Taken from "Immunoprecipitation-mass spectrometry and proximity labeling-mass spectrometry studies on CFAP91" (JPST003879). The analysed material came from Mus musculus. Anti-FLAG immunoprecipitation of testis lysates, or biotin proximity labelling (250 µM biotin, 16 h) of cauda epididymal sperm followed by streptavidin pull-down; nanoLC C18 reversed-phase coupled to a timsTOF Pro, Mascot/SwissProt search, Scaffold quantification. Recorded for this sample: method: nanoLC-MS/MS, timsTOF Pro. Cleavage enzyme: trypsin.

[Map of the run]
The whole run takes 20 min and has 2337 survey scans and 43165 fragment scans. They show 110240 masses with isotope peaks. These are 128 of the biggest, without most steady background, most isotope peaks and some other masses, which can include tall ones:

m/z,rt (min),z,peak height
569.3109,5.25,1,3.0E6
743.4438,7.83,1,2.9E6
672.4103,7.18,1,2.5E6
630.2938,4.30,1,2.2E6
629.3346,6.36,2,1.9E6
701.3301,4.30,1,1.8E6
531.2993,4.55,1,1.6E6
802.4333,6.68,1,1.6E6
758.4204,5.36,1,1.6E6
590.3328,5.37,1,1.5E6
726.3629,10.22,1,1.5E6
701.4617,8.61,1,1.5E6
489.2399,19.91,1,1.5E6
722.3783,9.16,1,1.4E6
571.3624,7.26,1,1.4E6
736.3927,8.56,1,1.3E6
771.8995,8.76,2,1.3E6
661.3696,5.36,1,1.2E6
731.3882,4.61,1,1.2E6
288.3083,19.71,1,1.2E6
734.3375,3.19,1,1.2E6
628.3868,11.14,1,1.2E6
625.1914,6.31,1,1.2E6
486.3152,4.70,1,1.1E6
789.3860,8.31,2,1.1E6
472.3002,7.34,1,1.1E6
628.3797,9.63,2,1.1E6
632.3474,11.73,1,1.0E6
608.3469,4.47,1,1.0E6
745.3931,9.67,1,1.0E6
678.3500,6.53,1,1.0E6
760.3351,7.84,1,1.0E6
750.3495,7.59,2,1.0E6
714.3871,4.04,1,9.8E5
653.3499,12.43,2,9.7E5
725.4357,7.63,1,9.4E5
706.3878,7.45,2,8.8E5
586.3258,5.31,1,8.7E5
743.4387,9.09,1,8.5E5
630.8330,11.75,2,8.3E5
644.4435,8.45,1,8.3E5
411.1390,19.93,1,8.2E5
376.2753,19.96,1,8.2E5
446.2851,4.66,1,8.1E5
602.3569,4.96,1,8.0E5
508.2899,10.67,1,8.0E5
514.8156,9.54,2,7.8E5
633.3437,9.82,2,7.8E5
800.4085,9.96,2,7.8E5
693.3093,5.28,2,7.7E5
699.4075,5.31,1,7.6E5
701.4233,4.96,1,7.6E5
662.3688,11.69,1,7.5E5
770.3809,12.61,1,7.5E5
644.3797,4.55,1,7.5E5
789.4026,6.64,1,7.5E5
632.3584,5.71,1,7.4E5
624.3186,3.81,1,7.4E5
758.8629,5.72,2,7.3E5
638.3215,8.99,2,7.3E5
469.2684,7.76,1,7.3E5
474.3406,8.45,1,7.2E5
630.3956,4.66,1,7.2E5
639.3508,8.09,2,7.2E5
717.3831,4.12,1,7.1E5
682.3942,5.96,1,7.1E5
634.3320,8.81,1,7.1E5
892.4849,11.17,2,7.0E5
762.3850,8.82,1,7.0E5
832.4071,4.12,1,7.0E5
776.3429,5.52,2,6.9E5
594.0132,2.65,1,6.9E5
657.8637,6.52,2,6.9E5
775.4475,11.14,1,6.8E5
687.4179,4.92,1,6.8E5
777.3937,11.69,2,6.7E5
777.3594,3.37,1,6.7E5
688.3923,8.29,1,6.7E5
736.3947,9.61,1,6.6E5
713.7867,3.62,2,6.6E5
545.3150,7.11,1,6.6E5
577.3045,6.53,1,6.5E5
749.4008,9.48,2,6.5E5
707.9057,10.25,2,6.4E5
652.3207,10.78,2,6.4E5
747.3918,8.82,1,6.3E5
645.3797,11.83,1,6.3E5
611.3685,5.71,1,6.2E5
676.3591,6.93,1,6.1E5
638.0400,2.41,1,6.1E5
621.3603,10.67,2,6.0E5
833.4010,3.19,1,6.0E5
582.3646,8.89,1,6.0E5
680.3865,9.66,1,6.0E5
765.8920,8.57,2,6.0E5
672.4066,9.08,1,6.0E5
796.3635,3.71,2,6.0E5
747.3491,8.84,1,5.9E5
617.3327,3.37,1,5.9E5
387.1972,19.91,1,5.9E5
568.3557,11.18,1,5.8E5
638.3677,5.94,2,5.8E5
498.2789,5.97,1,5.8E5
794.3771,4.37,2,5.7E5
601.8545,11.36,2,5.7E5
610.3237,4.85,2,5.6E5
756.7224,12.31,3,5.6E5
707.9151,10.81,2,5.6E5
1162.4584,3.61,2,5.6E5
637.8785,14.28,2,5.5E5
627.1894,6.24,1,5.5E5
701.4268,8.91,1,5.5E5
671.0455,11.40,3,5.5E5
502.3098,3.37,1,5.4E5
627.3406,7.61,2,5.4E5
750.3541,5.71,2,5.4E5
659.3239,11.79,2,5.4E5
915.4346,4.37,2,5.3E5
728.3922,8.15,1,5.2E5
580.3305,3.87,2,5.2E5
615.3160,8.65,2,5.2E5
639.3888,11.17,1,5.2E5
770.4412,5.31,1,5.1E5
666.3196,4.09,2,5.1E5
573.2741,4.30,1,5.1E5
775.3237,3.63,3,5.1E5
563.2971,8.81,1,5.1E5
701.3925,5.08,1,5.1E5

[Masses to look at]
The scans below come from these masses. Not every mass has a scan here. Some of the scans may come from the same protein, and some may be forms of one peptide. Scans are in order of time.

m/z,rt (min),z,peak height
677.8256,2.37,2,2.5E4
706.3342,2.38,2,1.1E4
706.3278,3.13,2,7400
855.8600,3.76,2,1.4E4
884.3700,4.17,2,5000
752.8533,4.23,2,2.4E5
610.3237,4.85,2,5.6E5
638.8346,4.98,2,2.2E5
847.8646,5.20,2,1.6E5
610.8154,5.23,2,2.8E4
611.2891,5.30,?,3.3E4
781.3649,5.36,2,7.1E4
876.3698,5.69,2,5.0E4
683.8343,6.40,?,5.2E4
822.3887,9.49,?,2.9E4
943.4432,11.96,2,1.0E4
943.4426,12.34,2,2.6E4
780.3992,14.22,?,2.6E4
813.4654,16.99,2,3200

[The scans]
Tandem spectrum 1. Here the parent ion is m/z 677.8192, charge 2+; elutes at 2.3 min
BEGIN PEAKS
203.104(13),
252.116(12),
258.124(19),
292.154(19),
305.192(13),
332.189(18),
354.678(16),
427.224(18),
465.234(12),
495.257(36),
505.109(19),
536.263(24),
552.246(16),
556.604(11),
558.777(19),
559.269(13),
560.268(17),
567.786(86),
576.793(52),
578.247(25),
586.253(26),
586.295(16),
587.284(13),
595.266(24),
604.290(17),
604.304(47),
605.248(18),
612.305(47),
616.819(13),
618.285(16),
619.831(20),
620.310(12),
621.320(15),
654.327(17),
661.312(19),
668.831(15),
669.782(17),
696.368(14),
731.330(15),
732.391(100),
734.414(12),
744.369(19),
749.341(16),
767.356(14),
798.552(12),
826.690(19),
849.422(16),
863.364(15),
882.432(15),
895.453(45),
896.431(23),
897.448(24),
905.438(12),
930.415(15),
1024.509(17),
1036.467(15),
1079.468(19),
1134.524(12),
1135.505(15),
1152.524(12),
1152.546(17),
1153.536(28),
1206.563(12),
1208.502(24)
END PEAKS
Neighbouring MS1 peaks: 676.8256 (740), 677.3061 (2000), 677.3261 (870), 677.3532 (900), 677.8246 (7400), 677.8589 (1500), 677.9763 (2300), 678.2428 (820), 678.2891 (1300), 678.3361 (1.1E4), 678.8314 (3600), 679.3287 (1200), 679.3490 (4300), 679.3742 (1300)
ID: MAEQYKEQAEK
How sure: 99%
Source protein: Myosin-11 (Myh11, O08638)
Fragment annotation:
y5 604.290
b5-H2O 605.248
y10^2 612.305
y6 732.391
b7-NH3 863.364
y7 895.453
b9 1079.468
y9-H2O 1134.524
y9-NH3 1135.505
y9 1152.546
y10-NH3 1206.563
b10 1208.502

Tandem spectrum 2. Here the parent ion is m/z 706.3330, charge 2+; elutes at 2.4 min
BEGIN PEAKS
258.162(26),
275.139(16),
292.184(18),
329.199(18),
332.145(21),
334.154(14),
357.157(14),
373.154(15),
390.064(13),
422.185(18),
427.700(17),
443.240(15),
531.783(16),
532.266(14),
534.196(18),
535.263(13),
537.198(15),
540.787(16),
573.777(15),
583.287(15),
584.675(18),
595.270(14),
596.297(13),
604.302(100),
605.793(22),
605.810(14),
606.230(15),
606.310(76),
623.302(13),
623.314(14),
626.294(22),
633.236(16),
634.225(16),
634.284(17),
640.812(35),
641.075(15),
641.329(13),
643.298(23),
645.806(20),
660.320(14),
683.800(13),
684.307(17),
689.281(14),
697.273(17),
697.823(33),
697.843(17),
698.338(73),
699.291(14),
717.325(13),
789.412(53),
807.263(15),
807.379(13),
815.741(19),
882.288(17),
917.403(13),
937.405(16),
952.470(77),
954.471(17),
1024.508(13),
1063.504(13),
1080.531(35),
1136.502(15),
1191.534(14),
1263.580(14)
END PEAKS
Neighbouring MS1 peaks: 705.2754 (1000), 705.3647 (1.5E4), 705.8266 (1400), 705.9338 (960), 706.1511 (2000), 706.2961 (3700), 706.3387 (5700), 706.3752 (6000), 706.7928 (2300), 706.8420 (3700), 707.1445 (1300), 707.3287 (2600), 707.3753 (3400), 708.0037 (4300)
Against scan 1, this peptide measures about 57.03 Da heavier. Recurring here: that scan's y5. Shifted by that mass, divided by the ion's charge: that scan's b9 to 1136.502, y6 to 789.412, y7 to 952.470, y10^2 to 640.812.
ID: MAEQYK[+57.0215]EQAEK
How sure: 70%
Also possible: MAEQYKE[+57.0215]QAEK - 20%
The fragments leave the site open.
Source protein: Myosin-11 (Myh11, O08638)
Fragment annotation (best match):
y5 604.302
b5-NH3 606.230
y10^2 640.812
precursor-NH3^2 697.823
y6 789.412
b7 937.405
y7 952.470
y8-NH3 1063.504
y8 1080.531
b9 1136.502
y10-NH3 1263.580

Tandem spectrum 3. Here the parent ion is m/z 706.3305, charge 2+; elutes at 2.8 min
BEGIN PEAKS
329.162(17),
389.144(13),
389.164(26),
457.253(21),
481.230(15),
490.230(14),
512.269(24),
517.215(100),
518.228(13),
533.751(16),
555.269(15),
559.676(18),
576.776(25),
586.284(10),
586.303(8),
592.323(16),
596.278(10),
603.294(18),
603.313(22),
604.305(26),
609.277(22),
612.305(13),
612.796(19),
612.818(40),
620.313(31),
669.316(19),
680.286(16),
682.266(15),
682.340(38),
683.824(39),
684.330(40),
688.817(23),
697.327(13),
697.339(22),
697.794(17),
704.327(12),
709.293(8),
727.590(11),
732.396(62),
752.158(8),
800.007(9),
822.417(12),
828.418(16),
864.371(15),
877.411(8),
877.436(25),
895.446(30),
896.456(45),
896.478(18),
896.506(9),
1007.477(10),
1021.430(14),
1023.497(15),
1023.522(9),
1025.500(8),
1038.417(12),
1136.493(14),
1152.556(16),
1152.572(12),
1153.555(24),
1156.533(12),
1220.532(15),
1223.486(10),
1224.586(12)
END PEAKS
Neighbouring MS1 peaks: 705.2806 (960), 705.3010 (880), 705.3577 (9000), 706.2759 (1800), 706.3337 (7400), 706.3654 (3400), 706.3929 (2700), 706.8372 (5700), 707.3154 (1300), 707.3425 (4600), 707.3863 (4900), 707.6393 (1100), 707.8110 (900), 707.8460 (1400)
Relative to scan 1, the neutral mass is about 57.02 Da heavier. The peaks in common include that scan's y6, y7, y9 and y10^2. Moved by the same mass: scan 1's b9 to 1136.493.
ID: [+57.0215]-MAEQYKEQAEK
How sure: 85%
Also possible: something unlisted - 15%
Source protein: Myosin-11 (Myh11, O08638)
Fragment annotation:
b3 389.144
y4-H2O 457.253
y8^2 512.269
b4 517.215
y9^2 576.776
y5-H2O 586.284
y10-H2O^2 603.294
y5 604.305
y10^2 612.305
b5 680.286
precursor-H2O^2 697.327
y6 732.396
y7-H2O 877.436
y7 895.446
y8 1023.522
b9 1136.493
y9 1152.556

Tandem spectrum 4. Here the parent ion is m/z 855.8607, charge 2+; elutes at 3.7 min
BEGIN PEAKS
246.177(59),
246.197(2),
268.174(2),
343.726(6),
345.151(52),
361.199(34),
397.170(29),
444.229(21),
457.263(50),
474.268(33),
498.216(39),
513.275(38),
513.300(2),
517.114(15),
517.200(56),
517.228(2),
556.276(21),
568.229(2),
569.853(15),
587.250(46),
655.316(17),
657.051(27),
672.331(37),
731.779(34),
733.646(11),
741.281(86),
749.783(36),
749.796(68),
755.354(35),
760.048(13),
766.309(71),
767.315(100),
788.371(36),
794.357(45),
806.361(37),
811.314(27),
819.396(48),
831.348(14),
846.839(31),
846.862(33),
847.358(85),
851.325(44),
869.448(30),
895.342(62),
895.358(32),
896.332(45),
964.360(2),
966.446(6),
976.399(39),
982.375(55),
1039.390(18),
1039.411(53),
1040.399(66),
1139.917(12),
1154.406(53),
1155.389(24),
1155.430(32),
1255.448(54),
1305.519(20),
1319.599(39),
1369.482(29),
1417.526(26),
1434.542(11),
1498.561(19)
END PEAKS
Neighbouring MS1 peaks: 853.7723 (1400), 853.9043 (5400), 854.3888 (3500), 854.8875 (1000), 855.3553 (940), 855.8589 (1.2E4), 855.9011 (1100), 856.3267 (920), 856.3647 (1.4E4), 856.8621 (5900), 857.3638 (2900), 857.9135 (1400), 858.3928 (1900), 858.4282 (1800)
ID: VIENTDGSEEEM[+15.9949]DAR
How sure: 90%
Source protein: Myosin-11 (Myh11, O08638)
Fragment annotation:
b6 672.331
y13-NH3^2 741.281
y13^2 749.783
y6 766.309
y7-CH4SO 831.348
precursor-H2O^2 846.862
precursor-NH3^2 847.358
y7 895.342
y8-H2O 964.360
y8 982.375
y9 1039.390
y10 1154.406
y12-CH4SO 1305.519
y13 1498.561

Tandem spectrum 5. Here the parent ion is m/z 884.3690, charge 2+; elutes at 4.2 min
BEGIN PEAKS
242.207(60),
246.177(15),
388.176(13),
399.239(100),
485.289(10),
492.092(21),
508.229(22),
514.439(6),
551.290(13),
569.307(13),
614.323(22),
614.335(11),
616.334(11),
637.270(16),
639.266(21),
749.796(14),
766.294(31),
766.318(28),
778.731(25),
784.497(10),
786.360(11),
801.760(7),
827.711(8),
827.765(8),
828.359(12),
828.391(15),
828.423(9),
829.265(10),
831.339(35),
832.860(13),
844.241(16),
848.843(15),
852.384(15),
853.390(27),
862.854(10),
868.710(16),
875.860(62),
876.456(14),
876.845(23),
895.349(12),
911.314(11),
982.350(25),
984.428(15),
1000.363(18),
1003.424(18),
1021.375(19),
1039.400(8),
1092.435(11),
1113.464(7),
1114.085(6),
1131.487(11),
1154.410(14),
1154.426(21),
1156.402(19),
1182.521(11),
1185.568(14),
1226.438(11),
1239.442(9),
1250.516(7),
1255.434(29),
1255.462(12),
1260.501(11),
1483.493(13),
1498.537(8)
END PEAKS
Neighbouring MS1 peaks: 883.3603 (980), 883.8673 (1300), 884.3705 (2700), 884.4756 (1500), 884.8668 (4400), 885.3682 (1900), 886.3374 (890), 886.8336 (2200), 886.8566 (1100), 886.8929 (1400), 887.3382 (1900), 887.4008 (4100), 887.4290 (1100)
Compared with scan 4, the neutral mass is about 57.02 Da heavier. The peaks in common include scan 4's y6, y7, y9, y10, y13 and y13^2.
ID: [+57.0215]-VIENTDGSEEEM[+15.9949]DAR
How sure: 70%
Also possible: something unlisted - 30%
Source protein: Myosin-11 (Myh11, O08638), if the peptide is right
Fragment annotation:
b5 614.323
y5 637.270
y13^2 749.796
y6 766.294
b7 786.360
precursor-NH3^2 875.860
y7 895.349
b9-H2O 984.428
y9-H2O 1021.375
y9 1039.400
b10-H2O 1113.464
b10 1131.487
y10 1154.426
y11 1255.462
b11 1260.501
y13 1498.537

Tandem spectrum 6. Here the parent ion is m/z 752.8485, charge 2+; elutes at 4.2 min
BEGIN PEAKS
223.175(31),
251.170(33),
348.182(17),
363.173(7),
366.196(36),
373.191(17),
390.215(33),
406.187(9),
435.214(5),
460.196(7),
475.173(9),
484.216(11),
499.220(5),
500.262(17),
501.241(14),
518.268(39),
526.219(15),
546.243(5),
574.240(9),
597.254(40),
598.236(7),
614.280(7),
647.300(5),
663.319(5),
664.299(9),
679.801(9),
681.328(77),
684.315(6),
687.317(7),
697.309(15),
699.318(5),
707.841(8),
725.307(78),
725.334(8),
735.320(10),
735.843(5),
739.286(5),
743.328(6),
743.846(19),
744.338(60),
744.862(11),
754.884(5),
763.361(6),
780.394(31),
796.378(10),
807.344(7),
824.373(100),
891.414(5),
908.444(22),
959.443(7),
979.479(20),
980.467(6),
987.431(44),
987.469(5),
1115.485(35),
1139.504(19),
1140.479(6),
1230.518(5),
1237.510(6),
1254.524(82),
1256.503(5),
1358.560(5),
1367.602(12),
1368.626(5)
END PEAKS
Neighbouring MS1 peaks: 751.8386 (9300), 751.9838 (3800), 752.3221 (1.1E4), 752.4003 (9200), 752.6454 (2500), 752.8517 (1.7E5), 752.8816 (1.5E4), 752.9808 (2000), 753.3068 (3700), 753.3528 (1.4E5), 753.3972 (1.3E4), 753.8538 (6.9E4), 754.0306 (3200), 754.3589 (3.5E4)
ID: HIDC[+57.0215]AQVYQNEK
How sure: 99%
Source protein: Aldo-keto reductase family 1 member B1 (Akr1b1, P45376)
Fragment annotation:
b5 597.254
y5-H2O 663.319
y5-NH3 664.299
b11^2 679.801
y5 681.328
y11^2 684.315
a6 697.309
b6 725.307
precursor-H2O^2 743.846
precursor-NH3^2 744.338
y6-NH3 763.361
y6 780.394
a7 796.378
b7-NH3 807.344
b7 824.373
y7-NH3 891.414
y7 908.444
a8 959.443
y8 979.479
b8 987.431
b9 1115.485
y9 1139.504
y10-NH3 1237.510
y10 1254.524
b11 1358.560
y11 1367.602

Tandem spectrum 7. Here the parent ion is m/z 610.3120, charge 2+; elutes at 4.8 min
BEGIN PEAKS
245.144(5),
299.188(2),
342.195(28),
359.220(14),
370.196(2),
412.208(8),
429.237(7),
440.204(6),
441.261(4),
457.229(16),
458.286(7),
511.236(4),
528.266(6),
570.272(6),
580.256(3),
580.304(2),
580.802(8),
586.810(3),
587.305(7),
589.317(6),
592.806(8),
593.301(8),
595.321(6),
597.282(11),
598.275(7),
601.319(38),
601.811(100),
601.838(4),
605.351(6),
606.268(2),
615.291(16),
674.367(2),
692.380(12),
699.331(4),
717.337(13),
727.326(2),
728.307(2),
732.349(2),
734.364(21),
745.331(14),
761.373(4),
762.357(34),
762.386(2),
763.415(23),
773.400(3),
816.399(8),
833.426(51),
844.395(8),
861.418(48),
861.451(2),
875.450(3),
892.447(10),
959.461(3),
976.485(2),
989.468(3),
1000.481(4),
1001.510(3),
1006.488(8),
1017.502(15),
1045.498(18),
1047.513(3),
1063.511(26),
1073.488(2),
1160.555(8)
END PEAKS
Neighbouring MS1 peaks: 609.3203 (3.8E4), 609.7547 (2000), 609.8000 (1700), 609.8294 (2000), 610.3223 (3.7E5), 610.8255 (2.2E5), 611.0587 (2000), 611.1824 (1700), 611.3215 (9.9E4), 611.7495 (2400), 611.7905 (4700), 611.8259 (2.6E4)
ID: RGNEASFVPSR
How sure: 99%
Source protein: Myosin-11 (Myh11, O08638)
Fragment annotation:
b5-NH3 511.236
b6-H2O 597.282
precursor-H2O^2 601.319
precursor-NH3^2 601.811
y5 605.351
b6 615.291
y6-H2O 674.367
y6 692.380
a7 734.364
b7-NH3 745.331
b7 762.357
y7 763.415
a8 833.426
b8-NH3 844.395
b8 861.418
y8 892.447
y9-NH3 989.468
y9 1006.488
b10 1045.498
y10 1063.511

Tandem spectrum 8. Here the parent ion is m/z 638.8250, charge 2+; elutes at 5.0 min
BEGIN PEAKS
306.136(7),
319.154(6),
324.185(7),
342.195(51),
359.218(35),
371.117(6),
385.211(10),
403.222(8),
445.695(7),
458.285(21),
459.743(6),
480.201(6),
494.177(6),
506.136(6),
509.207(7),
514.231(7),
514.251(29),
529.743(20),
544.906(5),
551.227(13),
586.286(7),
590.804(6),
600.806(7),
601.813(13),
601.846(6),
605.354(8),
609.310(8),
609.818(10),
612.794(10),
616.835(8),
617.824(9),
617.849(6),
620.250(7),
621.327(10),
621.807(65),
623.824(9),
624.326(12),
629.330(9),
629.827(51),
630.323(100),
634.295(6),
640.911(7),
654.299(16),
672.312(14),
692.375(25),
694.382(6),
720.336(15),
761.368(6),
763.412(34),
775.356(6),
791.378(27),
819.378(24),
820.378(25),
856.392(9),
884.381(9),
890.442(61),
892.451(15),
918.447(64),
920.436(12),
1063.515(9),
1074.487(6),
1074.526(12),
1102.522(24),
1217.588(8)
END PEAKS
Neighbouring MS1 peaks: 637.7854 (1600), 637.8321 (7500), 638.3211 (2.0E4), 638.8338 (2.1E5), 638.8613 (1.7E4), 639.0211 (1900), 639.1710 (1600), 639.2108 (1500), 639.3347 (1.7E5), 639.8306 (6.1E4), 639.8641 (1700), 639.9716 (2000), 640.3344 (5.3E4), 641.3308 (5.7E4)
Relative to scan 7, the neutral mass is about 57.03 Da heavier. Shared peaks include that scan's y6, y7, y8 and y10. Shifted by that mass: that scan's b6 to 672.312, b7 to 819.378, b8 to 918.447, b10 to 1102.522.
ID: [+57.0215]-RGNEASFVPSR
How sure: 55%
Also possible: something unlisted - 45%
Source protein: Myosin-11 (Myh11, O08638), if the peptide is right
Fragment annotation:
b4 514.231
precursor-H2O^2 629.827
b6-H2O 654.299
b6 672.312
y6 692.375
y7 763.412
a7 791.378
b7 819.378
b7 isotope 820.378
y8 892.451
b8 918.447
y10 1063.515
b10 1102.522

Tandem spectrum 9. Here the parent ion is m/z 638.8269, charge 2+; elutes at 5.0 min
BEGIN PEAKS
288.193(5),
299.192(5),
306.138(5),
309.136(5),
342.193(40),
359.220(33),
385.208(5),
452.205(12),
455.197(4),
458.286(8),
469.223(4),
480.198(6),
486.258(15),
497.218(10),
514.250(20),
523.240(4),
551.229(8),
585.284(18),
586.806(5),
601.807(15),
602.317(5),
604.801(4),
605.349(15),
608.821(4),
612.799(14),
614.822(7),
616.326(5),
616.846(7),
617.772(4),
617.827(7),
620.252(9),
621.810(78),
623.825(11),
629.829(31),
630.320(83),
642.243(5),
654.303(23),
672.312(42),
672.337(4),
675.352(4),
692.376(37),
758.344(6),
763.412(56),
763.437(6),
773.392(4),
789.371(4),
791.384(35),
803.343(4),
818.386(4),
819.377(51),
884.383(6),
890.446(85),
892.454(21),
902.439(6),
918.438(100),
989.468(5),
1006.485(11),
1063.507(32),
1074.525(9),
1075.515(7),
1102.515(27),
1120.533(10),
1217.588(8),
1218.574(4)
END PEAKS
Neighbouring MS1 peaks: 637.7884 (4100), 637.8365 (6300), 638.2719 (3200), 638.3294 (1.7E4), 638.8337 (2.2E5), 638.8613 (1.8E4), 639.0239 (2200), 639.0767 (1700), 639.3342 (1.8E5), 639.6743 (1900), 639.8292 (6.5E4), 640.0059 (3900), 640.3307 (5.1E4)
Compared with scan 7, the neutral mass is about 57.03 Da heavier. Recurring here: that scan's y5, y6, y7, y8, y9 and y10. Shifted by that mass: that scan's b6 to 672.312, b7 to 819.377, b8 to 918.438, b10 to 1102.515.
ID: [+57.0215]-RGNEASFVPSR
How sure: 70%
Also possible: something unlisted - 30%
Source protein: Myosin-11 (Myh11, O08638), if the peptide is right
Fragment annotation:
b4-NH3 497.218
b5 585.284
y5 605.349
precursor-H2O^2 629.829
precursor-NH3^2 630.320
b6-H2O 654.303
b6 672.312
y6-NH3 675.352
y6 692.376
y7 763.412
a7 791.384
b7 819.377
a8 890.446
y8 892.454
b8 918.438
y9-NH3 989.468
y9 1006.485
y10 1063.507
b10 1102.515

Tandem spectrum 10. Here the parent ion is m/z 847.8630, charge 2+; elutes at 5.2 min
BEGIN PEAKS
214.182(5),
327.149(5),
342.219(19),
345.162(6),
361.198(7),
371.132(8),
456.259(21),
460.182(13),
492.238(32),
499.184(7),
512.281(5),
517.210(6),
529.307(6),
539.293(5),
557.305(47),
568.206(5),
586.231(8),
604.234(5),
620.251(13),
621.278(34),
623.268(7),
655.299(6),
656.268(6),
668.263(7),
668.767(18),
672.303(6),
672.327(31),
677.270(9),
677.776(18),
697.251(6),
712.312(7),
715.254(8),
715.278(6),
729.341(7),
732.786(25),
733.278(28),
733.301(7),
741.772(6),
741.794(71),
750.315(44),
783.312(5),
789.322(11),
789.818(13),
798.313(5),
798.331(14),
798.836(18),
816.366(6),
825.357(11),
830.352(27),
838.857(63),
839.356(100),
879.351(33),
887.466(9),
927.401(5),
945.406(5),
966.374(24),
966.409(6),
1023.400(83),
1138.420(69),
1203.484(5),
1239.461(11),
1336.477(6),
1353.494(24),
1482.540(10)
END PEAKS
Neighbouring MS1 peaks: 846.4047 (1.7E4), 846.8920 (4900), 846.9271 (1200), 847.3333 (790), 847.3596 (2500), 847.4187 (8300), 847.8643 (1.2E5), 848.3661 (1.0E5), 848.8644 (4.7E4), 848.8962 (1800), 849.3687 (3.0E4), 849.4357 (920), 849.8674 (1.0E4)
Against scan 4, the neutral mass is about 16.00 Da lighter. Recurring here: scan 4's b6. Shifted by that mass: scan 4's y6 to 750.315, y7 to 879.351, y8 to 966.374, y9 to 1023.400, y10 to 1138.420.
ID: VIENTDGSEEEMDAR
How sure: 99%
Source protein: Myosin-11 (Myh11, O08638)
Fragment annotation:
b5-H2O 539.293
y5-NH3 604.234
y11^2 620.251
y5 621.278
b6-NH3 655.299
y12-H2O^2 668.263
b6 672.327
y12^2 677.270
b7-NH3 712.312
b7 729.341
y13-H2O^2 732.786
y6-NH3 733.278
y13^2 741.794
y6 750.315
y14-H2O^2 789.322
y14-NH3^2 789.818
y14^2 798.331
y14^2 isotope 798.836
b8 816.366
precursor-H2O^2 838.857
precursor-NH3^2 839.356
y7 879.351
b9-H2O 927.401
b9 945.406
y8 966.374
y9 1023.400
y10 1138.420
b11 1203.484
y11 1239.461
y12-NH3 1336.477
y13 1482.540

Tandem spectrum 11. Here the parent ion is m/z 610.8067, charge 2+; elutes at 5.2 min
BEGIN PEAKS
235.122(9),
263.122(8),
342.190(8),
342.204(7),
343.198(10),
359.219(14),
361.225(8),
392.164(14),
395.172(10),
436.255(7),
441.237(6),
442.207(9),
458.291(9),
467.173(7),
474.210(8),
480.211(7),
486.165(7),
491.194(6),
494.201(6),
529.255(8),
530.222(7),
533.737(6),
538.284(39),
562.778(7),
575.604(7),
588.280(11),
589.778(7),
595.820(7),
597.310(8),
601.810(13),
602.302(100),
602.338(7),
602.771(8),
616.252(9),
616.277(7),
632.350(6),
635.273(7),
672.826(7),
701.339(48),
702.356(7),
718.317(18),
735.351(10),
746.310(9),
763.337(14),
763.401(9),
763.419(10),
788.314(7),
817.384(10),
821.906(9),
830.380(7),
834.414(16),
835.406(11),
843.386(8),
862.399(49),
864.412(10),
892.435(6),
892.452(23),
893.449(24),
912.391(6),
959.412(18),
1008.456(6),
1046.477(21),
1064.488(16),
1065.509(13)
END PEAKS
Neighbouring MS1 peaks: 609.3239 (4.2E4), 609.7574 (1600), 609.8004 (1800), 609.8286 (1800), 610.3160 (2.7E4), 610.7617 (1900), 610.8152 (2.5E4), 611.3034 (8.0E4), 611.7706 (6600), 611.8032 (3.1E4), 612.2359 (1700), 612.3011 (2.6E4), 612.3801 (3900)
Compared with scan 7, this peptide measures about 0.99 Da heavier. Shared peaks include scan 7's y7 and y8. Moved by the same mass: scan 7's b6 to 616.277, b7 to 763.337, b8 to 862.399, b10 to 1046.477, y10 to 1064.488.
ID: RGN[+0.9840]EASFVPSR
How sure: 98%
Source protein: Myosin-11 (Myh11, O08638)
Fragment annotation:
y4-NH3 441.237
precursor-H2O^2 601.810
precursor-NH3^2 602.302
b6 616.277
b7-NH3 746.310
b7 763.337
y7 763.401
b8 862.399
y8 892.452
y8 isotope 893.449
b10 1046.477
y10 1064.488

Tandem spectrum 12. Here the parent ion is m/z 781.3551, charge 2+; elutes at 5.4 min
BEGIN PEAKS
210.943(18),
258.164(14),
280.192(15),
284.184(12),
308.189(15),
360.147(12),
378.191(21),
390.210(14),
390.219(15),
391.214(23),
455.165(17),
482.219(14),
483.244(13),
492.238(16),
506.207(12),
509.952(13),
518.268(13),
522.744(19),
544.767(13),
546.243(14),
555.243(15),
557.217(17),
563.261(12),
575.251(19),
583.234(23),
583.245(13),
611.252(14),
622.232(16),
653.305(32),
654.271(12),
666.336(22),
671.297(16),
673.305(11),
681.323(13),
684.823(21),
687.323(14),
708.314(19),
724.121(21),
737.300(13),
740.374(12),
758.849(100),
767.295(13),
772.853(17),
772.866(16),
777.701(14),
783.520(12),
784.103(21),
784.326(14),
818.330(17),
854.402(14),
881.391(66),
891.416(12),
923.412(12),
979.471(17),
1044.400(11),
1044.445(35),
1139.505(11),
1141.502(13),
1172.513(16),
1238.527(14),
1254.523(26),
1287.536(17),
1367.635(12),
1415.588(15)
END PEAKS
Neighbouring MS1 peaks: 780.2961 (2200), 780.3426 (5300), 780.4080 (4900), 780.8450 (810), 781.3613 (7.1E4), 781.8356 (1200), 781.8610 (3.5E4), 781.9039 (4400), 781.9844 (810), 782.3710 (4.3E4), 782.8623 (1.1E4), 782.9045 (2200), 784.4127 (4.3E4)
Against scan 6, this peptide measures about 57.01 Da heavier. Recurring here: scan 6's y5, y8, y9 and y10. Moved by the same mass: scan 6's b5 to 654.271, b7 to 881.391, b8 to 1044.445, b9 to 1172.513, b11 to 1415.588.
ID: [+57.0215]-HIDC[+57.0215]AQVYQNEK
How sure: 75%
Also possible: H[+57.0215]IDC[+57.0215]AQVYQNEK - 15%
The fragments leave the site open.
Source protein: Aldo-keto reductase family 1 member B1 (Akr1b1, P45376)
Fragment annotation (best match):
b4 583.234
b5 654.271
y5 681.323
b11^2 708.314
precursor-NH3^2 772.853
b7 881.391
y7-NH3 891.416
y8 979.471
b8 1044.445
y9 1139.505
b9 1172.513
y10 1254.523
y11 1367.635
b11 1415.588

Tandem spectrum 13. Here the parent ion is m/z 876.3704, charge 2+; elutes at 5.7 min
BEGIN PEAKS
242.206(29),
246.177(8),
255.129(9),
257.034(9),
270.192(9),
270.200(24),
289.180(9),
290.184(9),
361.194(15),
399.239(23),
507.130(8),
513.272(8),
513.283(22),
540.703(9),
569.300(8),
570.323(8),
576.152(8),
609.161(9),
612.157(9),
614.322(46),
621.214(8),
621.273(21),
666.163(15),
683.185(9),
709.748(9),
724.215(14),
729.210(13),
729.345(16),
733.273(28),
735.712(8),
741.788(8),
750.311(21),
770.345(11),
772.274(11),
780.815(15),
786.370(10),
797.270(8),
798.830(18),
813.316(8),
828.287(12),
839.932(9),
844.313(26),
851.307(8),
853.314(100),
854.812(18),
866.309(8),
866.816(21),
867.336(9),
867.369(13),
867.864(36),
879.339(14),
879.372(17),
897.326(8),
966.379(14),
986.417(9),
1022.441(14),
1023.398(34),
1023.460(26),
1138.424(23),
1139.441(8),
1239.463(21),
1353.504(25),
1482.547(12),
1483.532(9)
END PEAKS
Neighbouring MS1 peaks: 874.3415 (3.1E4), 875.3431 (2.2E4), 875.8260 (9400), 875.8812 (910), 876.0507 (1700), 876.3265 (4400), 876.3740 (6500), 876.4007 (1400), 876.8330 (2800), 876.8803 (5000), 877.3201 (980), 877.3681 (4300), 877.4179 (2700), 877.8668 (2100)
Against scan 10, this peptide measures about 57.01 Da heavier. Recurring here: scan 10's y6, y7, y8, y9, y10, y11, y13 and y13^2. Shifted by that mass: that scan's b6 to 729.345, b7 to 786.370.
ID: [+57.0215]-VIENTDGSEEEMDAR
How sure: 70%
Also possible: something unlisted - 30%
Source protein: Myosin-11 (Myh11, O08638), if the peptide is right
Fragment annotation:
b4 513.272
b5 614.322
y5 621.273
b6 729.345
y6-NH3 733.273
y13^2 741.788
y6 750.311
b7 786.370
precursor-H2O^2 867.369
precursor-NH3^2 867.864
y7 879.339
y8 966.379
y9 1023.398
y10 1138.424
y11 1239.463
y12 1353.504
y13 1482.547

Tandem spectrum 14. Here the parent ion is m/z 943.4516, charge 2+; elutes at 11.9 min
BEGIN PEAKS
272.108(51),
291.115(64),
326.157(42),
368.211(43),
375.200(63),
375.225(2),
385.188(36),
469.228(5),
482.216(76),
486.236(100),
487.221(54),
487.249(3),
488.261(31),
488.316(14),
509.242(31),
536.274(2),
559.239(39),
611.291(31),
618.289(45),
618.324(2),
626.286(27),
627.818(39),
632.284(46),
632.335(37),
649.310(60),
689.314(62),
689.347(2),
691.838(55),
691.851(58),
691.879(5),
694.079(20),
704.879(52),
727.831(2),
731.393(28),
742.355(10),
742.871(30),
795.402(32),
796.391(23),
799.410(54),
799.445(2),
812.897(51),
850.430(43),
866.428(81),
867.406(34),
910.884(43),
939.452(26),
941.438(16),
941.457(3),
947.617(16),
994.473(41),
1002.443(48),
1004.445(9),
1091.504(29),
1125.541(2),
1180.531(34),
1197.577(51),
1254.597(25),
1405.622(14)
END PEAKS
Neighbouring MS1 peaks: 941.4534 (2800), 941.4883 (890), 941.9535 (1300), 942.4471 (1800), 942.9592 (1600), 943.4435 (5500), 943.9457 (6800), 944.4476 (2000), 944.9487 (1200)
ID: DSSITQGPSFAYGE[+57.0215]LEK
How sure: 20%
Also possible: DSSITQGPSFAYGELE[+57.0215]K - 20%; something unlisted - 60%
The fragments leave the site open.
Source protein: Myosin-11 (Myh11, A0A338P6K2), if the peptide is right
Fragment annotation (best match):
b6 632.284
y5 632.335
b7 689.314
y12^2 691.838
y13^2 742.355
y6 795.402
y7 866.428
b10-H2O 1002.443
b11 1091.504
y10-NH3 1180.531
y10 1197.577
y11 1254.597

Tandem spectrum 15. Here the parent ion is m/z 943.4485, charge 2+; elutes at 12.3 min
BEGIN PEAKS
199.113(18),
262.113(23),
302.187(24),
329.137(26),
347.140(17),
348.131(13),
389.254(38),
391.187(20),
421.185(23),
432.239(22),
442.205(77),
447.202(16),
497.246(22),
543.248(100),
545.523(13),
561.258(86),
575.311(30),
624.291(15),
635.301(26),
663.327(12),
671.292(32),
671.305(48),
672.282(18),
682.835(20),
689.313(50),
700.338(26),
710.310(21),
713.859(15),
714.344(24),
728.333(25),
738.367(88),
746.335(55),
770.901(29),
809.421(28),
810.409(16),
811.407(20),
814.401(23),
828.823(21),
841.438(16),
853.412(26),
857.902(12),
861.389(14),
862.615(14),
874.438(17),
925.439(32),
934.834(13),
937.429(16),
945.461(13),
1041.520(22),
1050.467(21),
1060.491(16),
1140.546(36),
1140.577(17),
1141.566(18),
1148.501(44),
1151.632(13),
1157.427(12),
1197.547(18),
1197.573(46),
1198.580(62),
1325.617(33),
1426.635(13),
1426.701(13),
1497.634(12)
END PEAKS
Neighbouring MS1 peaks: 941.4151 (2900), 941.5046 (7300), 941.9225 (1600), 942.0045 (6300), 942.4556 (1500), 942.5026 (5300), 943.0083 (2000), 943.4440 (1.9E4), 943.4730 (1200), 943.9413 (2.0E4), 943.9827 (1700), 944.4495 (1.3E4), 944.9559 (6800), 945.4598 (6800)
ID: [+57.0215]-DSSITQGPSFAYGELEK
How sure: 30%
Also possible: D[+57.0215]SSITQGPSFAYGELEK - 5%; something unlisted - 65%
The fragments leave the site open.
Source protein: Myosin-11 (Myh11, A0A338P6K2), if the peptide is right
Fragment annotation (best match):
b5-H2O 543.248
b5 561.258
y5 575.311
y12^2 663.327
b6-H2O 671.305
b6-NH3 672.282
b6 689.313
y13^2 713.859
b7-H2O 728.333
y6 738.367
b7 746.335
y10 1140.546
b11 1148.501
y11 1197.573
y11 isotope 1198.580
y12 1325.617
y13 1426.701
b14 1497.634

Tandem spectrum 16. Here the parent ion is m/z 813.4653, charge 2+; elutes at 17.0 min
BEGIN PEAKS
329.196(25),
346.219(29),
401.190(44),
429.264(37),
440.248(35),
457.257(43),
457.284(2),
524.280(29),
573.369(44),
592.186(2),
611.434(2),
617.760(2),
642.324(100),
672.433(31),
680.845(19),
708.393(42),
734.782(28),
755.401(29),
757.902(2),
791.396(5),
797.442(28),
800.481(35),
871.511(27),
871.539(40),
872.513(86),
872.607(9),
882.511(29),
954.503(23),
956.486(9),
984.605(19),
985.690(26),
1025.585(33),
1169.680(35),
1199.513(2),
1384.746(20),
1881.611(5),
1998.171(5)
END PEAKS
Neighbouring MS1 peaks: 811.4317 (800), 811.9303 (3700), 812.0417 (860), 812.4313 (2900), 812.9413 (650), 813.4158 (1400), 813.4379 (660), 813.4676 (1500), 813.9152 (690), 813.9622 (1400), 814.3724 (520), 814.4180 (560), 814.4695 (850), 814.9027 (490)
ID: [+57.0215]-LASQANIAQVLAELK
How sure: 40%
Also possible: something unlisted - 60%
Source protein: AP-1 complex subunit beta-1 (Ap1b1, O35643) (or a close relative), if the peptide is right
Fragment annotation:
y5 573.369
b6 642.324
y6 672.433
b7 755.401
y7 800.481
y8 871.511
b9 954.503
y9 984.605
y11 1169.680

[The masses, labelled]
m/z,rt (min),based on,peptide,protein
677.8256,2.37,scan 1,MAEQYKEQAEK,Myh11
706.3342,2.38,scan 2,MAEQYK[+57.0215]EQAEK (site uncertain),Myh11
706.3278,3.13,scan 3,[+57.0215]-MAEQYKEQAEK,Myh11
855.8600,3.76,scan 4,VIENTDGSEEEM[+15.9949]DAR,Myh11
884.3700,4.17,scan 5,[+57.0215]-VIENTDGSEEEM[+15.9949]DAR (uncertain),"Myh11, if the peptide is right"
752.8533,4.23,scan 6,HIDC[+57.0215]AQVYQNEK,Akr1b1
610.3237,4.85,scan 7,RGNEASFVPSR,Myh11
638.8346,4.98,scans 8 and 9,[+57.0215]-RGNEASFVPSR (uncertain),"Myh11, if the peptide is right"
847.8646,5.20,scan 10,VIENTDGSEEEMDAR,Myh11
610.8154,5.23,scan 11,RGN[+0.9840]EASFVPSR,Myh11
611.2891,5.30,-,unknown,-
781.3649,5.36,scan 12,[+57.0215]-HIDC[+57.0215]AQVYQNEK (site uncertain),Akr1b1
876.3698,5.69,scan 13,[+57.0215]-VIENTDGSEEEMDAR (uncertain),"Myh11, if the peptide is right"
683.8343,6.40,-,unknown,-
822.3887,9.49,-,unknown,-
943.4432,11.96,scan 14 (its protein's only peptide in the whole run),DSSITQGPSFAYGE[+57.0215]LEK (only a guess),"Myh11, if the peptide is right (rests on one peptide)"
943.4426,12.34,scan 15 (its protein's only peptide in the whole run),[+57.0215]-DSSITQGPSFAYGELEK (only a guess),"Myh11, if the peptide is right (rests on one peptide)"
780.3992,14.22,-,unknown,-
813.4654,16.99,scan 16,[+57.0215]-LASQANIAQVLAELK (only a guess),"Ap1b1 (or a close relative), if the peptide is right"

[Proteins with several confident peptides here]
- Scans 1, 2, 3, 4, 7, 10 and 11: 3 peptides of Myosin-11 (Myh11, O08638). These scans cover residues 1864-1874, 1930-1940 and 1947-1961 of its 1972 residues. Scans 5, 8, 9 and 13 may belong here too.